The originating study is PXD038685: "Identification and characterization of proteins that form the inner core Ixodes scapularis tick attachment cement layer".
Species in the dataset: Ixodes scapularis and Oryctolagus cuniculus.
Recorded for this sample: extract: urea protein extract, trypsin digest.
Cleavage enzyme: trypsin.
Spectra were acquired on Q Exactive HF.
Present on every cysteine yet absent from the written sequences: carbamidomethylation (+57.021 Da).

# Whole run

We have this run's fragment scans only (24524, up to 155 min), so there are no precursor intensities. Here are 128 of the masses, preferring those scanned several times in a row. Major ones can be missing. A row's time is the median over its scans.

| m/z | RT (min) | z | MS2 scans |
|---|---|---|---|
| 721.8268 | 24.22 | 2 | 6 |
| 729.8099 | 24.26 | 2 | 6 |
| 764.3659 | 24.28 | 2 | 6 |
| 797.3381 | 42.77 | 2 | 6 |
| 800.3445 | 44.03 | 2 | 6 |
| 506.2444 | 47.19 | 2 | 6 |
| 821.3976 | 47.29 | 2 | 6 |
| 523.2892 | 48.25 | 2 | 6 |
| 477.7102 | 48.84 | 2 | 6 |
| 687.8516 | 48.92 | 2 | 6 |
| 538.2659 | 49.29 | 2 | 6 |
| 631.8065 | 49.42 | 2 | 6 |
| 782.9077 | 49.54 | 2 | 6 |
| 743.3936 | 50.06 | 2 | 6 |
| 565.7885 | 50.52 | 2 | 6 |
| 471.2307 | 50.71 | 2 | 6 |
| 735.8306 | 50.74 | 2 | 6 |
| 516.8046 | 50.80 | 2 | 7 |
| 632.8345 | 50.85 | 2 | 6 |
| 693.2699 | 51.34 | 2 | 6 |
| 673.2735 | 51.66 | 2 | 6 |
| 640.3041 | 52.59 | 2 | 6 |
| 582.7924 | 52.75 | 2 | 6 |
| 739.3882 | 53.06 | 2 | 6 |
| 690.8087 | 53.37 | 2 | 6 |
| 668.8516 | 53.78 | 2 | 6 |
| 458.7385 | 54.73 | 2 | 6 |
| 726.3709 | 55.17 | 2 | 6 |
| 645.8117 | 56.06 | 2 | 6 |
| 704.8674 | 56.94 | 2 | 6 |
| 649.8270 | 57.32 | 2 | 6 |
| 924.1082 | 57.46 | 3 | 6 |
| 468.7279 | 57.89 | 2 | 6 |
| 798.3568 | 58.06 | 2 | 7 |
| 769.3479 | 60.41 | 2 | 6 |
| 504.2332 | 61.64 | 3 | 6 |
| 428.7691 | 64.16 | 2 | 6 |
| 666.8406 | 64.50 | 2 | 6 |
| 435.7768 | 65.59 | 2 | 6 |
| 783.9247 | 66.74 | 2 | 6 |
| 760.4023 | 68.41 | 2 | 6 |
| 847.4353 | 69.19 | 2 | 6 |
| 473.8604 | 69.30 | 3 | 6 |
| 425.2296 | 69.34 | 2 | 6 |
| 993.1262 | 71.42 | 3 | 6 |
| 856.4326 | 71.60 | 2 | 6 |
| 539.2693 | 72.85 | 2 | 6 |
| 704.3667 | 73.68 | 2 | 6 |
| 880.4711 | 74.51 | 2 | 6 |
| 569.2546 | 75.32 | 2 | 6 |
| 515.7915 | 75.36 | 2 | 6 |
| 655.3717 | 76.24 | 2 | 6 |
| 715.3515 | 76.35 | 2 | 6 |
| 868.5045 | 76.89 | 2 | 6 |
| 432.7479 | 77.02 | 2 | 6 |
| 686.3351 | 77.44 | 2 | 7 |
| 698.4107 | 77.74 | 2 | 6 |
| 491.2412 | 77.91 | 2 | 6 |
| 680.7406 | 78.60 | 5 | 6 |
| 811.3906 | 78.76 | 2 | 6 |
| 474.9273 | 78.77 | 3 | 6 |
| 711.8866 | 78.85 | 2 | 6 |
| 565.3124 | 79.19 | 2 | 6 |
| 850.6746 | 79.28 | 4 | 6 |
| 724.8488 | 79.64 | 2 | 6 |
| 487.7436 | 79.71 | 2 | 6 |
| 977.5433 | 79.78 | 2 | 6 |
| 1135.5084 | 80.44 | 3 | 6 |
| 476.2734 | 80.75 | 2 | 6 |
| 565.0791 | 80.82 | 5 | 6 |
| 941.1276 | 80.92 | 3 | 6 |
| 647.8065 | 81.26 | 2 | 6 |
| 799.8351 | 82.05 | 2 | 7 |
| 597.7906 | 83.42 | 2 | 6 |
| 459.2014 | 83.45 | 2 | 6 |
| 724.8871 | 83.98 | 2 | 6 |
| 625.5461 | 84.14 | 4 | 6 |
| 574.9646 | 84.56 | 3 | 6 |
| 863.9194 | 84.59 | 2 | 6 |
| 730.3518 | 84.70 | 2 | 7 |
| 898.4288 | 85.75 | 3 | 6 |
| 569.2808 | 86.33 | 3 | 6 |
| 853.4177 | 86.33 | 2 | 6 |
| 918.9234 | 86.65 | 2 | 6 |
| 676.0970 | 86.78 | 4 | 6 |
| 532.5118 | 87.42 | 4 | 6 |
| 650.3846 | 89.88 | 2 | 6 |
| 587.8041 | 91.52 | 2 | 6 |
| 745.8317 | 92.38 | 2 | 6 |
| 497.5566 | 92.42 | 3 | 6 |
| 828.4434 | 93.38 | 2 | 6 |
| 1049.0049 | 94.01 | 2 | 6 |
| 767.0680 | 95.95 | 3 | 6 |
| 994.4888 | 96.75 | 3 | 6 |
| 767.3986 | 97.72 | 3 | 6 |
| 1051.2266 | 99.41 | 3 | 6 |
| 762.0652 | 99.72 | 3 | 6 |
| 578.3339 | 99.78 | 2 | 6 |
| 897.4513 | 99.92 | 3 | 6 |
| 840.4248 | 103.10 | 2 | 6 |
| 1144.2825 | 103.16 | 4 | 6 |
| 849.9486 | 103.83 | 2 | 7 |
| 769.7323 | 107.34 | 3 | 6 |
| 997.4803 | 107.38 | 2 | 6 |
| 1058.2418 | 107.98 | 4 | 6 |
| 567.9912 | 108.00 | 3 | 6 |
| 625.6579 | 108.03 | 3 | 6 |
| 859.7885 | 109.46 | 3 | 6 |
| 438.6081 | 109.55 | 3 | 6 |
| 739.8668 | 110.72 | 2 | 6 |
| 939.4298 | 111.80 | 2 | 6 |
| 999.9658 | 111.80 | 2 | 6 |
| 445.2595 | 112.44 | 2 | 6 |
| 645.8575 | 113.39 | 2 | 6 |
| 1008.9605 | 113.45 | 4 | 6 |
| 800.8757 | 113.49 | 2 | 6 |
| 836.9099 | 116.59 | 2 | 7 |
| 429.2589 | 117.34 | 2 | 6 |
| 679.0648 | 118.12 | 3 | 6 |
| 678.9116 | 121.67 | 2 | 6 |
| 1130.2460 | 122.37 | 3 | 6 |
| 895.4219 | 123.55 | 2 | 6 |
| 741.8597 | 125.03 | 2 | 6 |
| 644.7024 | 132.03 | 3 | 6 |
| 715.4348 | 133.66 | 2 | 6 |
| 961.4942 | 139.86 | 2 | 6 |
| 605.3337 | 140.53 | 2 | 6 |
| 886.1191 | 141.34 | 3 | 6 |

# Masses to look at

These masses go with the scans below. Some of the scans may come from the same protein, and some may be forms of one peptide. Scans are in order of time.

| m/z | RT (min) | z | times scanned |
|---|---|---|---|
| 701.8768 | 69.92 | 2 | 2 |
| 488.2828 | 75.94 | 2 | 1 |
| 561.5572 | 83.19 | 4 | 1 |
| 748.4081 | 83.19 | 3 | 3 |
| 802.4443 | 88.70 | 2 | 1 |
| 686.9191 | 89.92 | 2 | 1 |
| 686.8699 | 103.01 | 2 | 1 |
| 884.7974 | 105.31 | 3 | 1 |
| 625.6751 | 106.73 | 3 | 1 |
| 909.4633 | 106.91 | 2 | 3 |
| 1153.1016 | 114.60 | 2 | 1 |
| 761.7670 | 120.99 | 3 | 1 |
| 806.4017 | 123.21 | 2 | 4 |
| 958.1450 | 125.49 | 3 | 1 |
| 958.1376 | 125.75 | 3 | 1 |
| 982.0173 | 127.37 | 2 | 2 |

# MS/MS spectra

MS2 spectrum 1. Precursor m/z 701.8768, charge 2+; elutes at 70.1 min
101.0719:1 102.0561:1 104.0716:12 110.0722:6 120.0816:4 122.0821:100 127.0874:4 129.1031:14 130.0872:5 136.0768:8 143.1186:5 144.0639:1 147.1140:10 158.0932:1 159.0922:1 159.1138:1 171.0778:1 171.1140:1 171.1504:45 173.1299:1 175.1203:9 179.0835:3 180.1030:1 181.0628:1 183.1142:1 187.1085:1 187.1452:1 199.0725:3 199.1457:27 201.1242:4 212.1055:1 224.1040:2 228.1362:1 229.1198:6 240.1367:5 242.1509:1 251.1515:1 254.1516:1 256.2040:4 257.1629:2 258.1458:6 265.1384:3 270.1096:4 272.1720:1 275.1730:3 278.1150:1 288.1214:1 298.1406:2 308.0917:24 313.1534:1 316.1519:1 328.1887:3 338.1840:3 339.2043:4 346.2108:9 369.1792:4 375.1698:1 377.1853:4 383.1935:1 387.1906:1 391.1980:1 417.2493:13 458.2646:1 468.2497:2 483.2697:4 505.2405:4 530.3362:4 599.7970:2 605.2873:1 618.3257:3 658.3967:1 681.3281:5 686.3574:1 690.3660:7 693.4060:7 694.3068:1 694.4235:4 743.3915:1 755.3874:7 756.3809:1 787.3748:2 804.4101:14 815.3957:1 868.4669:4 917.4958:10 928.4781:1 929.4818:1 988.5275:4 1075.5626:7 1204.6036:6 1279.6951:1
Ions assigned:
147.1140,y1 +K
275.1730,y2 +Q
346.2108,y3 +A
417.2493,y4 +A
530.3362,y5 +I
690.3660,y6 +C
804.4101,y7 +N
917.4958,y8 +L
988.5275,y9 +A
1075.5626,y10 +S
1204.6036,y11 +E
199.1457,b2 +VV
328.1887,b3 +E
129.1031,y1-H2O
130.0872,y1-NH3
257.1629,y2-H2O
258.1458,y2-NH3
787.3748,y7-NH3
468.2497,b5-H2O
171.1504,a2
270.1096,int(ESA-H2O)
288.1214,int(ESA)
298.1406,int(VES-H2O)
316.1519,int(VES)
387.1906,int(VESA)
101.0719,immonium Q
102.0561,immonium E
ID: VVESALNCIAAQK [99%]
From: TEP1-F (A0A4D5RH81)

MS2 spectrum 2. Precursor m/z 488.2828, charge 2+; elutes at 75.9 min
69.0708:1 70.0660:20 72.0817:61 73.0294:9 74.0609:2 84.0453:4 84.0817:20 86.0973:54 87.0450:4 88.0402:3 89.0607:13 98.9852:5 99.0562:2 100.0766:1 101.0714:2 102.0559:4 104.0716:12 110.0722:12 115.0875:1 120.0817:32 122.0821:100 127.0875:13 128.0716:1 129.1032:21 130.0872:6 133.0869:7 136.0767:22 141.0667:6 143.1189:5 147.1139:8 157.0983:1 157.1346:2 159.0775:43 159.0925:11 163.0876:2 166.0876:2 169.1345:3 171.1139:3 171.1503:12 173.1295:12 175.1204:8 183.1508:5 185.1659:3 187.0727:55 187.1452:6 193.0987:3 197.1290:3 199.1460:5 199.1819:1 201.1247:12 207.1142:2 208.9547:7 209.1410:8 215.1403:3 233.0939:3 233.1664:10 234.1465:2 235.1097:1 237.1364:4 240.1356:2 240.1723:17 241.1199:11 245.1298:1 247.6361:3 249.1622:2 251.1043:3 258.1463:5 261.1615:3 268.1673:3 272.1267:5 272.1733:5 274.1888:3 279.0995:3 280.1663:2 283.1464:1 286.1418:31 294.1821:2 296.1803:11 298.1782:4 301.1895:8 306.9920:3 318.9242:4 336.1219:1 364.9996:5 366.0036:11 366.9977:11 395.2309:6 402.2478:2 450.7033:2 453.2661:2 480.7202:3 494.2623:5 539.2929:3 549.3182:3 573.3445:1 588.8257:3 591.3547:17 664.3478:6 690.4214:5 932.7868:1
Ions assigned:
147.1139,y1 +K
294.1821,y2 +F
395.2309,y3 +T
591.3547,y5 +PV
296.1803,y5++
690.4214,y6 +V
187.0727,b2 +DA
286.1418,b3 +V
129.1032,y1-H2O
130.0872,y1-NH3
573.3445,y5-H2O
88.0402,a1
159.0775,a2
258.1463,a3
280.1663,int(PVT-H2O)
298.1782,int(PVT)
70.0660,immonium P
72.0817,immonium V
74.0609,immonium T
84.0817,immonium K-NH3
120.0817,immonium F
ID: DAVVPVTFK [99%]
From: TEP1-F (A0A4D5RH81)

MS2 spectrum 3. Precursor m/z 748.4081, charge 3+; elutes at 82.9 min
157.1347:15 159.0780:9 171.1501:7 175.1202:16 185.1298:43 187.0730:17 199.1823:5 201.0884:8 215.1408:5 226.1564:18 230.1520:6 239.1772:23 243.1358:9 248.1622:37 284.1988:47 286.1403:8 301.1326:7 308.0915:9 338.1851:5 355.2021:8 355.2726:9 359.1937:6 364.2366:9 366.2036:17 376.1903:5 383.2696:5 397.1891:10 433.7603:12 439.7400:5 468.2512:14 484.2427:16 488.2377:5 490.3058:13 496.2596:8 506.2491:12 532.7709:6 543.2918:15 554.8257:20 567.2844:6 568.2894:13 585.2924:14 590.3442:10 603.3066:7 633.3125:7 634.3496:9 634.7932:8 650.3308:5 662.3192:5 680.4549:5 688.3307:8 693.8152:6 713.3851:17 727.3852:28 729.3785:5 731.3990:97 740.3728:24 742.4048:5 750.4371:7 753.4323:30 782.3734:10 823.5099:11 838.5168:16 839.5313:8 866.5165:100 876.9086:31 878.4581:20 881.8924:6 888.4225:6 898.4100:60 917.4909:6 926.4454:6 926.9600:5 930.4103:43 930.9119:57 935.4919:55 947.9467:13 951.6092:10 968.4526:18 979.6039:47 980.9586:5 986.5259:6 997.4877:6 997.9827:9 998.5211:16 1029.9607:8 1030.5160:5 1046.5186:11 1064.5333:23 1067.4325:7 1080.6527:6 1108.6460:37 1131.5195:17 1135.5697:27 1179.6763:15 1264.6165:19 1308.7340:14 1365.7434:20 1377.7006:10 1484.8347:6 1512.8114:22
Ions assigned:
248.1622,y2 +TK
506.2491,y4 +EE
634.3496,y5 +K
731.3990,y6 +P
366.2036,y6++
439.7400,y7++ +F
935.4919,y8 +G
468.2512,y8++
1064.5333,y9 +E
532.7709,y9++
1135.5697,y10 +A
568.2894,y10++
1264.6165,y11 +E
1377.7006,y12 +I
187.0730,b2 +DA
286.1403,b3 +V
543.2918,b5 +TR
753.4323,b7 +PL
866.5165,b8 +I
433.7603,b8++
979.6039,b9 +I
490.3058,b9++
1108.6460,b10 +E
554.8257,b10++
1179.6763,b11 +A
590.3442,b11++
1308.7340,b12 +E
1365.7434,b13 +G
1512.8114,b14 +F
998.5211,b18++
230.1520,y2-H2O
359.1937,y3-H2O
488.2377,y4-H2O
713.3851,y6-H2O
1046.5186,y9-H2O
159.0780,a2
838.5168,a8
951.6092,a9
1080.6527,a10
742.4048,parent-H2O+++
201.0884,int(EA)
215.1408,int(IE-CO)
226.1564,int(PK)
243.1358,int(IE)
355.2021,int(PKE)
484.2427,int(PKEE)
585.2924,int(PKEET)
ID: DAVTRPLIIEAEGFPKEETK [99%]
From: TEP1-F (A0A4D5RH81)

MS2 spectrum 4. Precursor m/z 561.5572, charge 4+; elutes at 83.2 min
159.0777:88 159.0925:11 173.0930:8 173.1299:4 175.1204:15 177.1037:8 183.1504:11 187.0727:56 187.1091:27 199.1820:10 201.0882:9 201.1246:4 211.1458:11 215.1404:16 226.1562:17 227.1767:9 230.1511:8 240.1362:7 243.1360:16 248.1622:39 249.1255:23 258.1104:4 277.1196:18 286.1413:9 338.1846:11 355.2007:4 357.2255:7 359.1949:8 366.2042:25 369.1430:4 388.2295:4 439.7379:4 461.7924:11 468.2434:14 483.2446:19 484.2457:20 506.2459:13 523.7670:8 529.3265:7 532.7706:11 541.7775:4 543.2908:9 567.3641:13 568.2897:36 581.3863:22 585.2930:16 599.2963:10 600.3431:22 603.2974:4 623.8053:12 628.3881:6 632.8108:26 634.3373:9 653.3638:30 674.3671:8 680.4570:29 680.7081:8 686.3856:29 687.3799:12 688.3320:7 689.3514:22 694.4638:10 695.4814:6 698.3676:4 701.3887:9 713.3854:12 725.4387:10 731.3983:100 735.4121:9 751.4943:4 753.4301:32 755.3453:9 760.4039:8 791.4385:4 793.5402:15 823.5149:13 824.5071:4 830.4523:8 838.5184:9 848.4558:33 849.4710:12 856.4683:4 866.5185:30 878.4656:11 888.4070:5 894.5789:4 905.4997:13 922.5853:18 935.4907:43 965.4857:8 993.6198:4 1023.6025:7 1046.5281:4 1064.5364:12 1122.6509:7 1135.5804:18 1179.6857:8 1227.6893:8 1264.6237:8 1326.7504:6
Same neutral mass as scan 3, at another charge and at about the same time. Shared peaks include scan 3's y7++, y8, y8++, y9, y9++, y10, y10++ and y11.
Ions assigned:
248.1622,y2 +TK
506.2459,y4 +EE
634.3373,y5 +K
731.3983,y6 +P
366.2042,y6++
878.4656,y7 +F
439.7379,y7++
935.4907,y8 +G
468.2434,y8++
1064.5364,y9 +E
532.7706,y9++
1135.5804,y10 +A
568.2897,y10++
1264.6237,y11 +E
632.8108,y11++
689.3514,y12++ +I
653.3638,y17+++
686.3856,y18+++ +V
187.0727,b2 +DA
286.1413,b3 +V
543.2908,b5 +TR
753.4301,b7 +PL
866.5185,b8 +I
1179.6857,b11 +IEA
230.1511,y2-H2O
359.1949,y3-H2O
713.3854,y6-H2O
1046.5281,y9-H2O
523.7670,y9-H2O++
623.8053,y11-H2O++
735.4121,b7-H2O
674.3671,b13-H2O++
159.0777,a2
725.4387,a7
838.5184,a8
173.0930,int(EA-CO)
173.1299,int(VT-CO)
183.1504,int(PL-CO)
199.1820,int(LI-CO)
201.0882,int(EA)
201.1246,int(VT)
211.1458,int(PL)
215.1404,int(IE-CO)
226.1562,int(PK)
227.1767,int(LI)
243.1360,int(IE)
258.1104,int(AEG)
355.2007,int(PKE)
357.2255,int(VTR)
484.2457,int(PKEE)
585.2930,int(PKEET)
ID: DAVTRPLIIEAEGFPKEETK [99%]
From: TEP1-F (A0A4D5RH81)

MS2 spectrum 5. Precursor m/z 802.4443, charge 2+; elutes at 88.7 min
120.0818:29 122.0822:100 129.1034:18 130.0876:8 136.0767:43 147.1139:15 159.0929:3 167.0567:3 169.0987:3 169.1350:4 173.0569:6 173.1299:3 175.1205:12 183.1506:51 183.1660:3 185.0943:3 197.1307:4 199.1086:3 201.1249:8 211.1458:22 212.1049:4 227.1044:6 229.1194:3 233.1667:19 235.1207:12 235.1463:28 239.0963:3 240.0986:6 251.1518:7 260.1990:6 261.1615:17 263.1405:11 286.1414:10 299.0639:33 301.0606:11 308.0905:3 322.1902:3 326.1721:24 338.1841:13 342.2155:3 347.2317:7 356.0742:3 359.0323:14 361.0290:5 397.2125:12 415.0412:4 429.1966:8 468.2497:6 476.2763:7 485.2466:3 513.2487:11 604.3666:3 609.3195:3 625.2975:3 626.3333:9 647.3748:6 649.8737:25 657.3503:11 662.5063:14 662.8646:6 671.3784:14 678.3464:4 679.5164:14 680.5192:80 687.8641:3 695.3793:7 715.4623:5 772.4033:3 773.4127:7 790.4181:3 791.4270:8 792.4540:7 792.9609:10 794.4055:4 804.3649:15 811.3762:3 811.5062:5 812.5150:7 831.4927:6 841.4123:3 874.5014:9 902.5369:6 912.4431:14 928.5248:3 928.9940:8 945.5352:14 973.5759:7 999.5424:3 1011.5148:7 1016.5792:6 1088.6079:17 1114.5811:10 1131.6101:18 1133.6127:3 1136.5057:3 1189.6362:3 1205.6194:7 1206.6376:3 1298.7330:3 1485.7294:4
Ions assigned:
147.1139,y1 +K
260.1990,y2 +I
347.2317,y3 +S
476.2763,y4 +E
647.3748,y5 +K[+43.0058]
874.5014,y7 +NL
945.5352,y8 +A
1016.5792,y9 +A
1131.6101,y10 +D
671.3784,y12++ +PI
263.1405,b2 +YV
129.1034,y1-H2O
130.0876,y1-NH3
928.5248,y8-NH3
999.5424,y9-NH3
1114.5811,y10-NH3
662.8646,y12-NH3++
235.1463,a2
136.0767,immonium Y
ID: YVPIDAANLK[+43.0058]ESIK [90%]
From: TEP1-F (A0A4D5RH81)

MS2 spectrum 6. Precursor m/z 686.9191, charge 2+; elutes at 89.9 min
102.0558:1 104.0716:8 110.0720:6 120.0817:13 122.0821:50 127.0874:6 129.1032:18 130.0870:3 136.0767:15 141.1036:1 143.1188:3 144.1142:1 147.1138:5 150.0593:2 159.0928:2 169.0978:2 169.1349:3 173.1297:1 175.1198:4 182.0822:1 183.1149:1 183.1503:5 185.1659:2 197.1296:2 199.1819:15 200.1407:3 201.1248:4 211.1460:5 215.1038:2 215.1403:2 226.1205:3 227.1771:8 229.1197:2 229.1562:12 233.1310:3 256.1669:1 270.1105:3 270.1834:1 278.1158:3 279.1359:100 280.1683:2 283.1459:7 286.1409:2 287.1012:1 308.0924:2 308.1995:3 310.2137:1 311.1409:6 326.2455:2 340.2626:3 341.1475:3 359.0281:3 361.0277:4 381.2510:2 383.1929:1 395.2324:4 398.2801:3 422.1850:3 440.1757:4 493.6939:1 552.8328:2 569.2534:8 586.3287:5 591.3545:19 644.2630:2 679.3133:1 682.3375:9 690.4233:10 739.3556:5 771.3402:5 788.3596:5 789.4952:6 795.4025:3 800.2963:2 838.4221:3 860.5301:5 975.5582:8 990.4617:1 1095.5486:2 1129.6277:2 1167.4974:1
Compared with scan 2, the neutral mass is about 397.27 Da heavier. Shared peaks include scan 2's y1, y3, y5 and y6.
Ions assigned:
147.1138,y1 +K
395.2324,y3 +TF
591.3545,y5 +PV
690.4233,y6 +V
789.4952,y7 +V
860.5301,y8 +A
975.5582,y9 +D
227.1771,b2 +IL
398.2801,b3 +K[+43.0058]
129.1032,y1-H2O
130.0870,y1-NH3
1129.6277,y10-NH3
381.2510,b3-NH3
199.1819,a2
270.1834,int(AVV)
286.1409,int(DAV)
120.0817,immonium F
ID: ILK[+43.0058]DAVVPVTFK [90%]
From: TEP1-F (A0A4D5RH81)

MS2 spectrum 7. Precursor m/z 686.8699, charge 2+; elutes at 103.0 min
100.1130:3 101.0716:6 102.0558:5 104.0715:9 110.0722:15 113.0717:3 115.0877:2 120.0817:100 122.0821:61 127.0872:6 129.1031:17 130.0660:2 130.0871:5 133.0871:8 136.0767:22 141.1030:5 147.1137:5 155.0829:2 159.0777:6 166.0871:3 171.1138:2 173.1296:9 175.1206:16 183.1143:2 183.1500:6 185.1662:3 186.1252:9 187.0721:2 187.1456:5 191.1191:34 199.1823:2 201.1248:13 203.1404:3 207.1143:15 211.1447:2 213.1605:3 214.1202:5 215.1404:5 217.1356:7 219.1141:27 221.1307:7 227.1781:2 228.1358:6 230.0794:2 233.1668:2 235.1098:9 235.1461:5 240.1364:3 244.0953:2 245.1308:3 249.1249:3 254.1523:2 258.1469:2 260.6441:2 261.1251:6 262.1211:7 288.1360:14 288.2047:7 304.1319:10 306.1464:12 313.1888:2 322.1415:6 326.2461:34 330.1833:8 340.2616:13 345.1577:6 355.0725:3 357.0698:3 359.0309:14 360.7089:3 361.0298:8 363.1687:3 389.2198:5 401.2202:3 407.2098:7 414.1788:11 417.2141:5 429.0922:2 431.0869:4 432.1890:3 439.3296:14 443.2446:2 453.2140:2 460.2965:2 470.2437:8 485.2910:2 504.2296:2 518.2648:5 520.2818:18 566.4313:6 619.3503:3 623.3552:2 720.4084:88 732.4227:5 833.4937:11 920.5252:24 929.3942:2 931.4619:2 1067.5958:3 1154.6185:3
Ions assigned:
175.1206,y1 +R
623.3552,y5
720.4084,y6 +P
360.7089,y6++
833.4937,y7 +L
920.5252,y8 +S
1067.5958,y9 +F
1154.6185,y10 +S
219.1141,b2 +FA
306.1464,b3 +S
453.2140,b4 +F
288.1360,b3-H2O
191.1191,a2
159.0777,int(AS)
173.1296,int(SL-CO)
183.1143,int(SL-H2O)
183.1500,int(LP-CO)
201.1248,int(SL)
207.1143,int(SF-CO)
211.1447,int(LP)
235.1098,int(SF)
261.1251,int(PY)
304.1319,int(SFS-H2O)
322.1415,int(SFS)
120.0817,immonium F
136.0767,immonium Y
ID: FASFSLPYSVVR [99%]
From: TEP1-F (A0A4D5RH81)

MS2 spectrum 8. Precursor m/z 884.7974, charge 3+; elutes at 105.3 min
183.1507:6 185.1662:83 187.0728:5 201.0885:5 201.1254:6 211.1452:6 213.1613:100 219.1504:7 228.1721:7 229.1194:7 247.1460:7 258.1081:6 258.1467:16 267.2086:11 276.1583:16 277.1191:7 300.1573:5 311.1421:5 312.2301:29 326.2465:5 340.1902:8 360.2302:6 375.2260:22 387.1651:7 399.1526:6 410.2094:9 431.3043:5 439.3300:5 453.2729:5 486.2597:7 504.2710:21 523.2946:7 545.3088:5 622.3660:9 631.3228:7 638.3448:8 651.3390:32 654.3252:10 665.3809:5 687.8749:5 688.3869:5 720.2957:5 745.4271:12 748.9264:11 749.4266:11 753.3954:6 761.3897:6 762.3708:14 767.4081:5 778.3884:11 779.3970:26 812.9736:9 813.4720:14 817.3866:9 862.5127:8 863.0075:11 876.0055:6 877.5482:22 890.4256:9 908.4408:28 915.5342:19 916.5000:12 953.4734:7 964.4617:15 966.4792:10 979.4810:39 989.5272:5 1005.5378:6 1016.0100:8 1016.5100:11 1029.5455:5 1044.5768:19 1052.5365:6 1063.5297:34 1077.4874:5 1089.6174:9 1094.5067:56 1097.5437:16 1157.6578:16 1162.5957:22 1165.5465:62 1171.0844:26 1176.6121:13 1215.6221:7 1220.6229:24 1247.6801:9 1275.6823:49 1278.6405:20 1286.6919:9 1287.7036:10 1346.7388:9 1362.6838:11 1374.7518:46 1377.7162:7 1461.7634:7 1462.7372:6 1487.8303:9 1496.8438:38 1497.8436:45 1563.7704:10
Ions assigned:
276.1583,y2 +EK
375.2260,y3 +V
504.2710,y4 +E
651.3390,y5 +F
779.3970,y6 +Q
908.4408,y7 +E
979.4810,y8 +A
1094.5067,y9 +D
1165.5465,y10 +A
1278.6405,y11 +I
1377.7162,y12 +V
1563.7704,y14 +GE
966.4792,y17++ +RPD
1016.0100,y18++ +V
1097.5437,y19++ +Y
1171.0844,y20++ +F
1220.6229,y21++ +V
213.1613,b2 +VL
312.2301,b3 +V
622.3660,b5 +FY
1089.6174,b9
545.3088,b9++
1275.6823,b11 +GE
638.3448,b11++
1374.7518,b12 +V
687.8749,b12++
1487.8303,b13 +I
258.1467,y2-H2O
486.2597,y4-H2O
761.3897,y6-H2O
762.3708,y6-NH3
890.4256,y7-H2O
1077.4874,y9-NH3
185.1662,a2
1247.6801,a11
187.0728,int(GE)
201.0885,int(AE)
201.1254,int(EV-CO)
219.1504,int(VF-CO)
229.1194,int(EV)
247.1460,int(VF)
258.1081,int(EQ)
277.1191,int(FE)
300.1573,int(IAD)
311.1421,int(FY)
360.2302,int(LVF)
399.1526,int(PDGE)
410.2094,int(VFY)
523.2946,int(LVFY)
1016.5100,y18++ iso1
ID: VLVFYVRPDGEVIADAEQFEVEK [99%]
From: TEP1-F (A0A4D5RH81)

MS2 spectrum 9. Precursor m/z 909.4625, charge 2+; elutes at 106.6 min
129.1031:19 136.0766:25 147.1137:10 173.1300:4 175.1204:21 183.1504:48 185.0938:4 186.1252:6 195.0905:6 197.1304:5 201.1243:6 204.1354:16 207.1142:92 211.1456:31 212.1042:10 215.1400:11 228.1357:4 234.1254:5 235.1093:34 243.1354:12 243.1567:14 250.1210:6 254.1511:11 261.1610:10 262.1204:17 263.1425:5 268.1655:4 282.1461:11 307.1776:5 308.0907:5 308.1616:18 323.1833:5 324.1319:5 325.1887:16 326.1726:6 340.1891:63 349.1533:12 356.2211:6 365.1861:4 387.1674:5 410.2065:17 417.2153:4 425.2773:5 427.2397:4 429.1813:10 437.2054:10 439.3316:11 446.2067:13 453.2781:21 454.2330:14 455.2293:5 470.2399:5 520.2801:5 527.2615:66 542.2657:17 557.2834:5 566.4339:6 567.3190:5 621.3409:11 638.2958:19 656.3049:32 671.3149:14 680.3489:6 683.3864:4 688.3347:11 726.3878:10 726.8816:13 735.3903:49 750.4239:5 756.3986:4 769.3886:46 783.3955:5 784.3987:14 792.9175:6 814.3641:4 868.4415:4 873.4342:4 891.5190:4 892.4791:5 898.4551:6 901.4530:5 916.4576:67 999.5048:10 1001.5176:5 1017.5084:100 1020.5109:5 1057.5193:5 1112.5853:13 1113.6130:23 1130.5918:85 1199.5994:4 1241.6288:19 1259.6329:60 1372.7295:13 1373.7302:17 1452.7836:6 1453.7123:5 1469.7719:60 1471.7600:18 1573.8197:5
Ions assigned:
147.1137,y1 +K
204.1354,y2 +G
470.2399,y4 +EH
527.2615,y5 +G
656.3049,y6 +E
769.3886,y7 +L
916.4576,y8 +F
1017.5084,y9 +T
1130.5918,y10 +L
1259.6329,y11 +E
1372.7295,y12 +L
1469.7719,y13 +P
735.3903,y13++
235.1093,b2 +SF
349.1533,b3 +N
446.2067,b4 +P
688.3347,b6 +LE
129.1031,y1-H2O
186.1252,y2-H2O
323.1833,y3-H2O
638.2958,y6-H2O
898.4551,y8-H2O
999.5048,y9-H2O
1112.5853,y10-H2O
557.2834,y10-NH3++
1241.6288,y11-H2O
726.3878,y13-H2O++
726.8816,y13-NH3++
429.1813,b4-NH3
542.2657,b5-NH3
671.3149,b6-NH3
784.3987,b7-NH3
207.1142,a2
183.1504,int(PL-CO)
195.0905,int(HG)
197.1304,int(LT-H2O)
211.1456,int(PL)
212.1042,int(NP)
215.1400,int(LT)
234.1254,int(FN-CO)
243.1354,int(LE)
261.1610,int(FL)
262.1204,int(FN)
324.1319,int(GEH)
325.1887,int(NPL)
340.1891,int(PLE)
356.2211,int(LEL)
454.2330,int(NPLE)
1373.7302,y12 iso1
ID: SFNPLELTFLEGEHGK [99%]
From: TEP1-F (A0A4D5RH81)

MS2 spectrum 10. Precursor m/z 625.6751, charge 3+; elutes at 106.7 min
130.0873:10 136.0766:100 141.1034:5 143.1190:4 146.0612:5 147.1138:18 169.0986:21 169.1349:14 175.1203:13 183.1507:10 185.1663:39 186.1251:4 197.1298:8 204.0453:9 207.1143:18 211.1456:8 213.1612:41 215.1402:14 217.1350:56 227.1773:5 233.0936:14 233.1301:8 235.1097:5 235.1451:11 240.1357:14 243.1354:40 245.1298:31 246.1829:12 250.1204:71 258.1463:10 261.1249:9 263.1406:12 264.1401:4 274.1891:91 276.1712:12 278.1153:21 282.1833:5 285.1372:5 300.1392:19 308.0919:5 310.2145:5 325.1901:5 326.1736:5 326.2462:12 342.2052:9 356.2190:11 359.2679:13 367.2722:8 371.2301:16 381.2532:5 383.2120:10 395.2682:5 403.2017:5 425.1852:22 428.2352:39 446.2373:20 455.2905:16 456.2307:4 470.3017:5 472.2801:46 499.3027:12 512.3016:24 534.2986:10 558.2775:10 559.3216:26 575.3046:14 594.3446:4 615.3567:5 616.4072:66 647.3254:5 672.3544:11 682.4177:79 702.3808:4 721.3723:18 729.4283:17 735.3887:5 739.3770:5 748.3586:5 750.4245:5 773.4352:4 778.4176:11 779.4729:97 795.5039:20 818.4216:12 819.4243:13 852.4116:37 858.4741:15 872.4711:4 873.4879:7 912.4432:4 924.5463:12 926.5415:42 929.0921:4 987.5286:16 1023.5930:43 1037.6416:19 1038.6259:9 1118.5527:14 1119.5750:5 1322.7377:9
Ions assigned:
147.1138,y1 +K
246.1829,y2 +V
359.2679,y3 +L
616.4072,y6 +GSL
779.4729,y7 +Y
926.5415,y8 +F
1023.5930,y9 +P
512.3016,y9++
1322.7377,y12 +PAM
278.1153,b2 +NY
425.1852,b3 +F
721.3723,b6 +KPA
852.4116,b7 +M
130.0873,y1-NH3
872.4711,y15-NH3++
250.1204,a2
240.1357,int(GSL-H2O)
258.1463,int(GSL)
300.1392,int(PAM)
326.2462,int(LLV)
371.2301,int(GSLL)
428.2352,int(KPAM)
136.0766,immonium Y
ID: NYFKPAMPFYGSLLVK [90%]
From: TEP1-F (A0A4D5RH81)
Further peaks fit a co-eluting peptide: YPVLFHMEEGIIGDVR (3+), giving y1 175.1203, b2 261.1249, y2 274.1891, y4 446.2373, y5 559.3216, y7 729.4283, y8 858.4741, y10 1118.5527

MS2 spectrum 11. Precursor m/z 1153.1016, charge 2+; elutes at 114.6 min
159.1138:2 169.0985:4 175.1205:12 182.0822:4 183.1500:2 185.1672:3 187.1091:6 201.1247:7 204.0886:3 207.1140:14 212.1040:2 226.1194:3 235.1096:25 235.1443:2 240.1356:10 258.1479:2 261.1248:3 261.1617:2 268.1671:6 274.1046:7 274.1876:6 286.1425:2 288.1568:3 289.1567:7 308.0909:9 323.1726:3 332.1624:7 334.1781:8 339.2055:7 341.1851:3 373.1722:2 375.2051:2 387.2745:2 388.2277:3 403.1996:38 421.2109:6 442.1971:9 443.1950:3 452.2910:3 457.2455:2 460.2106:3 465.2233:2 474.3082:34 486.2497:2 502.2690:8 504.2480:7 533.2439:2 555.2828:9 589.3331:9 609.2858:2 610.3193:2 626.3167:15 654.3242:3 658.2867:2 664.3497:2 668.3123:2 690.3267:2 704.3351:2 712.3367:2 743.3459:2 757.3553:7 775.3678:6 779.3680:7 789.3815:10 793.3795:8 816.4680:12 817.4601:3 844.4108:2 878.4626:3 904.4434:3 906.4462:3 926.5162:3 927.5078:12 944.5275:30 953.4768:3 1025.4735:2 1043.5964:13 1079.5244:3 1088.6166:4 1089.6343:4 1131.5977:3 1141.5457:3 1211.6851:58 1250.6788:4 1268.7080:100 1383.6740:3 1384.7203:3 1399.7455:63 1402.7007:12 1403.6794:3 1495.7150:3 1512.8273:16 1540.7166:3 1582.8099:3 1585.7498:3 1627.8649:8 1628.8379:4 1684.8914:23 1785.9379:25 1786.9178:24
Ions assigned:
175.1205,y1 +R
274.1876,y2 +V
387.2745,y3 +L
474.3082,y4 +S
589.3331,y5 +D
816.4680,y7 +NL
944.5275,y8 +Q
1043.5964,y9 +V
1211.6851,y11 +PA
1268.7080,y12 +G
1399.7455,y13 +M
1512.8273,y14 +I
1627.8649,y15 +D
1684.8914,y16 +G
1785.9379,y17 +T
235.1096,b2 +AY
334.1781,b3 +V
421.2109,b4 +S
793.3795,b8
926.5162,y8-H2O
927.5078,y8-NH3
1250.6788,y12-H2O
403.1996,b4-H2O
502.2690,b5-H2O
775.3678,b8-H2O
207.1140,a2
159.1138,int(VS-CO)
169.0985,int(PA)
187.1091,int(VS)
201.1247,int(VT)
226.1194,int(GPA)
240.1356,int(VTG-H2O)
258.1479,int(VTG)
268.1671,int(PAV)
274.1046,int(TGD)
286.1425,int(GDI)
288.1568,int(SVT)
373.1722,int(VTGD)
ID: AYVSVTGDIMGPAVQNLDSLVR [99%]
From: TEP1-F (A0A4D5RH81)

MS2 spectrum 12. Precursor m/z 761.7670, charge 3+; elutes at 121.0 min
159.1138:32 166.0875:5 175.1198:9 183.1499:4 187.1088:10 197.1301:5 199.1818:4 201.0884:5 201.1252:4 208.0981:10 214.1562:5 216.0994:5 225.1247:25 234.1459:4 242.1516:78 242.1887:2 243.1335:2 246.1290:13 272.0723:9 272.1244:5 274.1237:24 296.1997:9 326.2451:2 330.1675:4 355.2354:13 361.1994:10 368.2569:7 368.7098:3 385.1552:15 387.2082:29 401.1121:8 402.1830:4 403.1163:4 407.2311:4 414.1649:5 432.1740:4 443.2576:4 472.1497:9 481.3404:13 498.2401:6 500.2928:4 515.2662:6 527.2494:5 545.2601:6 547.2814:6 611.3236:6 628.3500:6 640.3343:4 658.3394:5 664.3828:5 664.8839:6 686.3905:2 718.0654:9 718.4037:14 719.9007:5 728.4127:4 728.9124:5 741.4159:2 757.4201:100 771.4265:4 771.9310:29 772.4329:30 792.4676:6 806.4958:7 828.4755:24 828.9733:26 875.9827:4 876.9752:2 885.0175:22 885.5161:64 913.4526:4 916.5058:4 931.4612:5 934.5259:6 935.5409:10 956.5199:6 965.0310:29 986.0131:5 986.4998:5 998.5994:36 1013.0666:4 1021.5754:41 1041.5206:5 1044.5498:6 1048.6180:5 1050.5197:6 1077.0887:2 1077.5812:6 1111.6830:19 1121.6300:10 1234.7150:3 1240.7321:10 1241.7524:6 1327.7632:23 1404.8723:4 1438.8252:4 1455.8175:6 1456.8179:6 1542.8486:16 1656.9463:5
Ions assigned:
175.1198,y1 +R
361.1994,y2 +W
547.2814,y3 +W
757.4201,y5 +PL
885.5161,y6 +K
443.2576,y6++
998.5994,y7 +I
1111.6830,y8 +I
1240.7321,y9 +E
1327.7632,y10 +S
664.3828,y10++
1455.8175,y11 +Q
728.4127,y11++
1542.8486,y12 +S
771.9310,y12++
885.0175,y14++ +LL
965.0310,y15++ +C
1021.5754,y16++ +L
242.1516,b2 +IQ
355.2354,b3 +L
515.2662,b4 +C
628.3500,b5 +L
828.4755,b7 +LS
956.5199,b8 +Q
719.9007,y11-NH3++
1013.0666,y16-NH3++
1077.0887,y17-NH3++
225.1247,b2-NH3
498.2401,b4-NH3
611.3236,b5-NH3
214.1562,a2
201.1252,int(LS)
216.0994,int(SQ)
242.1887,int(IK)
243.1335,int(EI)
246.1290,int(LC-CO)
274.1237,int(LC)
330.1675,int(SEI)
387.2082,int(LCL)
402.1830,int(QLC)
432.1740,int(SQSE)
500.2928,int(LCLL)
664.8839,y10++ iso1
728.9124,y11++ iso1
772.4329,y12++ iso1
1456.8179,y11 iso1
ID: IQLCLLSQSEIIKPLWWR [99%]
From: TEP1-F (A0A4D5RH81)

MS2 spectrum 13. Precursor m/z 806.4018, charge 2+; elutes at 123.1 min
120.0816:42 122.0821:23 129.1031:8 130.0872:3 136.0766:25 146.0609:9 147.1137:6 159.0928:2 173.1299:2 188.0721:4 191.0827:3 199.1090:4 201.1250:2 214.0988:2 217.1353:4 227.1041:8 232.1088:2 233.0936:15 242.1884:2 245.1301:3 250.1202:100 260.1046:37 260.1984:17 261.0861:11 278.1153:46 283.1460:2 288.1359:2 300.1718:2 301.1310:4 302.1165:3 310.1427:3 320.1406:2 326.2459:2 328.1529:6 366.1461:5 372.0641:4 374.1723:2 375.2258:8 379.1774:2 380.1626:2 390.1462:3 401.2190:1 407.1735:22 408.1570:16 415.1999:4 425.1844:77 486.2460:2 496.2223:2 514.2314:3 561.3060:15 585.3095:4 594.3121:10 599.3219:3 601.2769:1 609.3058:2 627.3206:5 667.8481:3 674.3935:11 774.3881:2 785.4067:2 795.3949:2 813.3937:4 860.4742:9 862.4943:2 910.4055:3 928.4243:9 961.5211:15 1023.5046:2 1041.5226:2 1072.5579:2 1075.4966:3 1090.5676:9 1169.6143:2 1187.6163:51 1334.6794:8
Ions assigned:
147.1137,y1 +K
260.1984,y2 +L
375.2258,y3 +D
561.3060,y4 +W
674.3935,y5 +L
860.4742,y6 +W
961.5211,y7 +T
1090.5676,y8 +E
1187.6163,y9 +P
594.3121,y9++
1334.6794,y10 +F
667.8481,y10++
278.1153,b2 +NY
425.1844,b3 +F
129.1031,y1-H2O
130.0872,y1-NH3
242.1884,y2-H2O
1072.5579,y8-H2O
1169.6143,y9-H2O
585.3095,y9-H2O++
260.1046,b2-H2O
261.0861,b2-NH3
407.1735,b3-H2O
408.1570,b3-NH3
250.1202,a2
199.1090,int(PE-CO)
217.1353,int(FP-CO)
227.1041,int(PE)
245.1301,int(FP)
288.1359,int(TW)
300.1718,int(WL)
302.1165,int(WD)
310.1427,int(PET-H2O)
328.1529,int(PET)
374.1723,int(FPE)
401.2190,int(TWL)
415.1999,int(LWD)
514.2314,int(PETW)
601.2769,int(WLWD)
627.3206,int(PETWL)
813.3937,int(PETWLW)
120.0816,immonium F
136.0766,immonium Y
159.0928,immonium W
ID: NYFPETWLWDLK [99%]
From: TEP1-F (A0A4D5RH81)

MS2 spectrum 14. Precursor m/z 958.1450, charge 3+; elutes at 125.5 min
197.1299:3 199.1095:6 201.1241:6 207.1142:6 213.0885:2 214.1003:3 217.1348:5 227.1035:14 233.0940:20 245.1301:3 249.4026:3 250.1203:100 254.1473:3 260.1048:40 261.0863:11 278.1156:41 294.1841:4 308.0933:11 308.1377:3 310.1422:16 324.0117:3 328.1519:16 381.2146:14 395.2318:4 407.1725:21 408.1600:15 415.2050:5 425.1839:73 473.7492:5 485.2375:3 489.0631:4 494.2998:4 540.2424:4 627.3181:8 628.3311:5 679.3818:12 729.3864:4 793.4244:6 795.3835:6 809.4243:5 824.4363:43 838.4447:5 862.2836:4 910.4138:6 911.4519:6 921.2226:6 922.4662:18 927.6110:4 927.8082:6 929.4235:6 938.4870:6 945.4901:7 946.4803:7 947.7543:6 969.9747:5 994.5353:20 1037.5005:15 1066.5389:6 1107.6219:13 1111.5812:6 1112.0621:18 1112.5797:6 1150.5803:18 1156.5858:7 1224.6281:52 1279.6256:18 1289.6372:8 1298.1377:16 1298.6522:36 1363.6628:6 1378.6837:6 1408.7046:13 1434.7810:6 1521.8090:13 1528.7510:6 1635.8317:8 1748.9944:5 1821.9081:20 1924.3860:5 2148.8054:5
Compared with scan 13, this peptide measures about 1260.62 Da heavier. Shared peaks include scan 13's b2 and b3. Moved by the same mass, divided by the ion's charge: scan 13's y3 to 1635.8317 (y14 here), y4 to 1821.9081 (y15 here), y9++ to 1224.6281 (y20++ here), y10++ to 1298.1377 (y21++ here).
Ions assigned:
294.1841,y2 +FK
381.2146,y3 +S
494.2998,y4 +L
679.3818,y6 +GQ
793.4244,y7 +N
922.4662,y8 +E
1037.5005,y9 +D
1150.5803,y10 +L
1279.6256,y11 +E
1635.8317,y14 +DLK
1821.9081,y15 +W
911.4519,y15++
1111.5812,y18++ +TWL
1224.6281,y20++ +PE
1298.1377,y21++ +F
278.1156,b2 +NY
425.1839,b3 +F
1363.6628,b22++
809.4243,y14-H2O++
1289.6372,y21-NH3++
260.1048,b2-H2O
261.0863,b2-NH3
407.1725,b3-H2O
408.1600,b3-NH3
250.1203,a2
199.1095,int(PE-CO)
201.1241,int(LS)
217.1348,int(FP-CO)
227.1035,int(PE)
245.1301,int(FP)
310.1422,int(PET-H2O)
328.1519,int(PET)
627.3181,int(PETWL)
ID: NYFPETWLWDLKELDENGQLSFK [90%]
From: TEP1-F (A0A4D5RH81)

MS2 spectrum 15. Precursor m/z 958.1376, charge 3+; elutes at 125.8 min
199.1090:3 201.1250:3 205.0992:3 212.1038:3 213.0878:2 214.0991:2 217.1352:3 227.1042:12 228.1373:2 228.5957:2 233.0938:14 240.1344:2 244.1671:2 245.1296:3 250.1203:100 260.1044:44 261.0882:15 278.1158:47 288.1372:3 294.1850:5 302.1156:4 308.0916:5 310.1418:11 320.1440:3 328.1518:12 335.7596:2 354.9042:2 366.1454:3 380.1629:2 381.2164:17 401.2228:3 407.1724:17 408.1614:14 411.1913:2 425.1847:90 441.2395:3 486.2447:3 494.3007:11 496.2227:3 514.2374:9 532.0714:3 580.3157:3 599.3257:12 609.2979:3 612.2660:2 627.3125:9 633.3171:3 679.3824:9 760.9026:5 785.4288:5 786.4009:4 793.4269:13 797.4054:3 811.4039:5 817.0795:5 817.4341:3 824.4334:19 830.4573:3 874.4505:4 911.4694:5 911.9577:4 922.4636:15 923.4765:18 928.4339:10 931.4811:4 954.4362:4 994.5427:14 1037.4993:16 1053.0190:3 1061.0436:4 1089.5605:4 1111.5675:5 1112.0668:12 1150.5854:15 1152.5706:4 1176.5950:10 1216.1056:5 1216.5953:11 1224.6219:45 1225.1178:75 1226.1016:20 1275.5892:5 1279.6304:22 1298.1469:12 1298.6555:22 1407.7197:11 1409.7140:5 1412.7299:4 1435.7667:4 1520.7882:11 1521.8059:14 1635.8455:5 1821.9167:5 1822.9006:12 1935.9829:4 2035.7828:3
Same precursor as scan 14 and at about the same time. Shared peaks include that scan's y10, y11, y14, y15, y15++, y18++, y20++ and y21++.
Ions assigned:
294.1850,y2 +FK
381.2164,y3 +S
494.3007,y4 +L
679.3824,y6 +GQ
793.4269,y7 +N
922.4636,y8 +E
1037.4993,y9 +D
1150.5854,y10 +L
1279.6304,y11 +E
1407.7197,y12 +K
1520.7882,y13 +L
760.9026,y13++
1635.8455,y14 +D
1821.9167,y15 +W
911.4694,y15++
1061.0436,y17++ +WL
1111.5675,y18++ +T
1224.6219,y20++ +PE
1298.1469,y21++ +F
278.1158,b2 +NY
425.1847,b3 +F
797.4054,b12++
1216.1056,y20-NH3++
260.1044,b2-H2O
261.0882,b2-NH3
407.1724,b3-H2O
408.1614,b3-NH3
250.1203,a2
199.1090,int(PE-CO)
201.1250,int(LS)
217.1352,int(FP-CO)
227.1042,int(PE)
245.1296,int(FP)
288.1372,int(TW)
302.1156,int(WD)
310.1418,int(PET-H2O)
328.1518,int(PET)
401.2228,int(TWL)
514.2374,int(PETW)
1112.0668,y18++ iso1
1225.1178,y20++ iso1
1298.6555,y21++ iso1
ID: NYFPETWLWDLKELDENGQLSFK [99%]
From: TEP1-F (A0A4D5RH81)

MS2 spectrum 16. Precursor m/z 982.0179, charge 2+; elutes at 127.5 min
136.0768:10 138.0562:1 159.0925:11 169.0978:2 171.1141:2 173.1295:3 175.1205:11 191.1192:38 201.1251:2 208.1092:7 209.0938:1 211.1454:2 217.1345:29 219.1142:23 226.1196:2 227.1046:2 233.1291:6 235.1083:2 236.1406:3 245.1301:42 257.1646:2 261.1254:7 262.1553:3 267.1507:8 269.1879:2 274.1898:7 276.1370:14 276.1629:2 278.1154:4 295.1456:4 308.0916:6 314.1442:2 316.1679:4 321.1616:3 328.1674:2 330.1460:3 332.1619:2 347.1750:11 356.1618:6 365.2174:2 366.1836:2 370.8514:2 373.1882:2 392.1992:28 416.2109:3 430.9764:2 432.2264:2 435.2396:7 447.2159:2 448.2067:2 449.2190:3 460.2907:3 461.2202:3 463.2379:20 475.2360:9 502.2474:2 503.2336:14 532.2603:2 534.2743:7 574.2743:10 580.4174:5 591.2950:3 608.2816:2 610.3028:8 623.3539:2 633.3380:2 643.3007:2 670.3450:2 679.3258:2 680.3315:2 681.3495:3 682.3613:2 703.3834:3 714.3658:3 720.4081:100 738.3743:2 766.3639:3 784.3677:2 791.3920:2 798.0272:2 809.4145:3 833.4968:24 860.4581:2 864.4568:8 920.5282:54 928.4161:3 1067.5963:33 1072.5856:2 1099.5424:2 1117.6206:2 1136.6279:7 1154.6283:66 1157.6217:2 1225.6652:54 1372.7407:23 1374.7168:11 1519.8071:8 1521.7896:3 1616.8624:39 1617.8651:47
Against scan 7, the neutral mass is about 590.30 Da heavier. Recurring here: that scan's y1, y5, y6, y7, y8, y9 and y10. Moved by the same mass: scan 7's b2 to 809.4145 (b7 here).
Ions assigned:
175.1205,y1 +R
274.1898,y2 +V
460.2907,y4 +SV
623.3539,y5 +Y
720.4081,y6 +P
833.4968,y7 +L
920.5282,y8 +S
1067.5963,y9 +F
1154.6283,y10 +S
1225.6652,y11 +A
1372.7407,y12 +F
1519.8071,y13 +F
1616.8624,y14 +P
219.1142,b2 +AF
347.1750,b3 +Q
591.2950,b5 +PF
738.3743,b6 +F
809.4145,b7 +A
257.1646,y2-NH3
703.3834,y6-NH3
1136.6279,y10-H2O
864.4568,y15-NH3++
330.1460,b3-NH3
574.2743,b5-NH3
791.3920,b7-H2O
191.1192,a2
173.1295,int(SL-CO)
201.1251,int(SL)
211.1454,int(LP)
217.1345,int(PF-CO)
226.1196,int(QP)
233.1291,int(PY-CO)
235.1083,int(SF)
245.1301,int(PF)
261.1254,int(PY)
267.1507,int(FF-CO)
276.1370,int(FQ)
295.1456,int(FF)
366.1836,int(FFA)
373.1882,int(FQP)
392.1992,int(PFF)
463.2379,int(PFFA)
136.0768,immonium Y
1617.8651,y14 iso1
ID: AFQPFFASFSLPYSVVR [99%]
From: TEP1-F (A0A4D5RH81)

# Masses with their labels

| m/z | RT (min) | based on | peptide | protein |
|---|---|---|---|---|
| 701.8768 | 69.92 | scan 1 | VVESALNCIAAQK | TEP1-F (A0A4D5RH81) |
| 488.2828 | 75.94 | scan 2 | DAVVPVTFK | TEP1-F (A0A4D5RH81) |
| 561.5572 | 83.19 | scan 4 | DAVTRPLIIEAEGFPKEETK | TEP1-F (A0A4D5RH81) |
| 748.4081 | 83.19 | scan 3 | DAVTRPLIIEAEGFPKEETK | TEP1-F (A0A4D5RH81) |
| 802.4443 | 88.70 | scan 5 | YVPIDAANLK[+43.0058]ESIK | TEP1-F (A0A4D5RH81) |
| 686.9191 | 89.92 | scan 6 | ILK[+43.0058]DAVVPVTFK | TEP1-F (A0A4D5RH81) |
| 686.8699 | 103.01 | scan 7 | FASFSLPYSVVR | TEP1-F (A0A4D5RH81) |
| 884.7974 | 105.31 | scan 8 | VLVFYVRPDGEVIADAEQFEVEK | TEP1-F (A0A4D5RH81) |
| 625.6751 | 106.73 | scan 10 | NYFKPAMPFYGSLLVK | TEP1-F (A0A4D5RH81) |
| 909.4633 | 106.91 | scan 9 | SFNPLELTFLEGEHGK | TEP1-F (A0A4D5RH81) |
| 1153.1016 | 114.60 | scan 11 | AYVSVTGDIMGPAVQNLDSLVR | TEP1-F (A0A4D5RH81) |
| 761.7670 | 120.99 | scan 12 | IQLCLLSQSEIIKPLWWR | TEP1-F (A0A4D5RH81) |
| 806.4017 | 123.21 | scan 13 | NYFPETWLWDLK | TEP1-F (A0A4D5RH81) |
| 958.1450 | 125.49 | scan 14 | NYFPETWLWDLKELDENGQLSFK | TEP1-F (A0A4D5RH81) |
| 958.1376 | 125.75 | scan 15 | NYFPETWLWDLKELDENGQLSFK | TEP1-F (A0A4D5RH81) |
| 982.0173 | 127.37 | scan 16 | AFQPFFASFSLPYSVVR | TEP1-F (A0A4D5RH81) |

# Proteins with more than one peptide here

- Scans 1, 2, 3, 4, 5, 6, 7, 8, 9, 10, 11, 12, 13, 14, 15 and 16: 14 peptides of TEP1-F (A0A4D5RH81). These scans cover residues 328-359, 371-388, 502-513, 566-588, 777-799, 832-848, 937-956, 989-1010, 1096-1109 and 1162-1174 of its 1486 residues.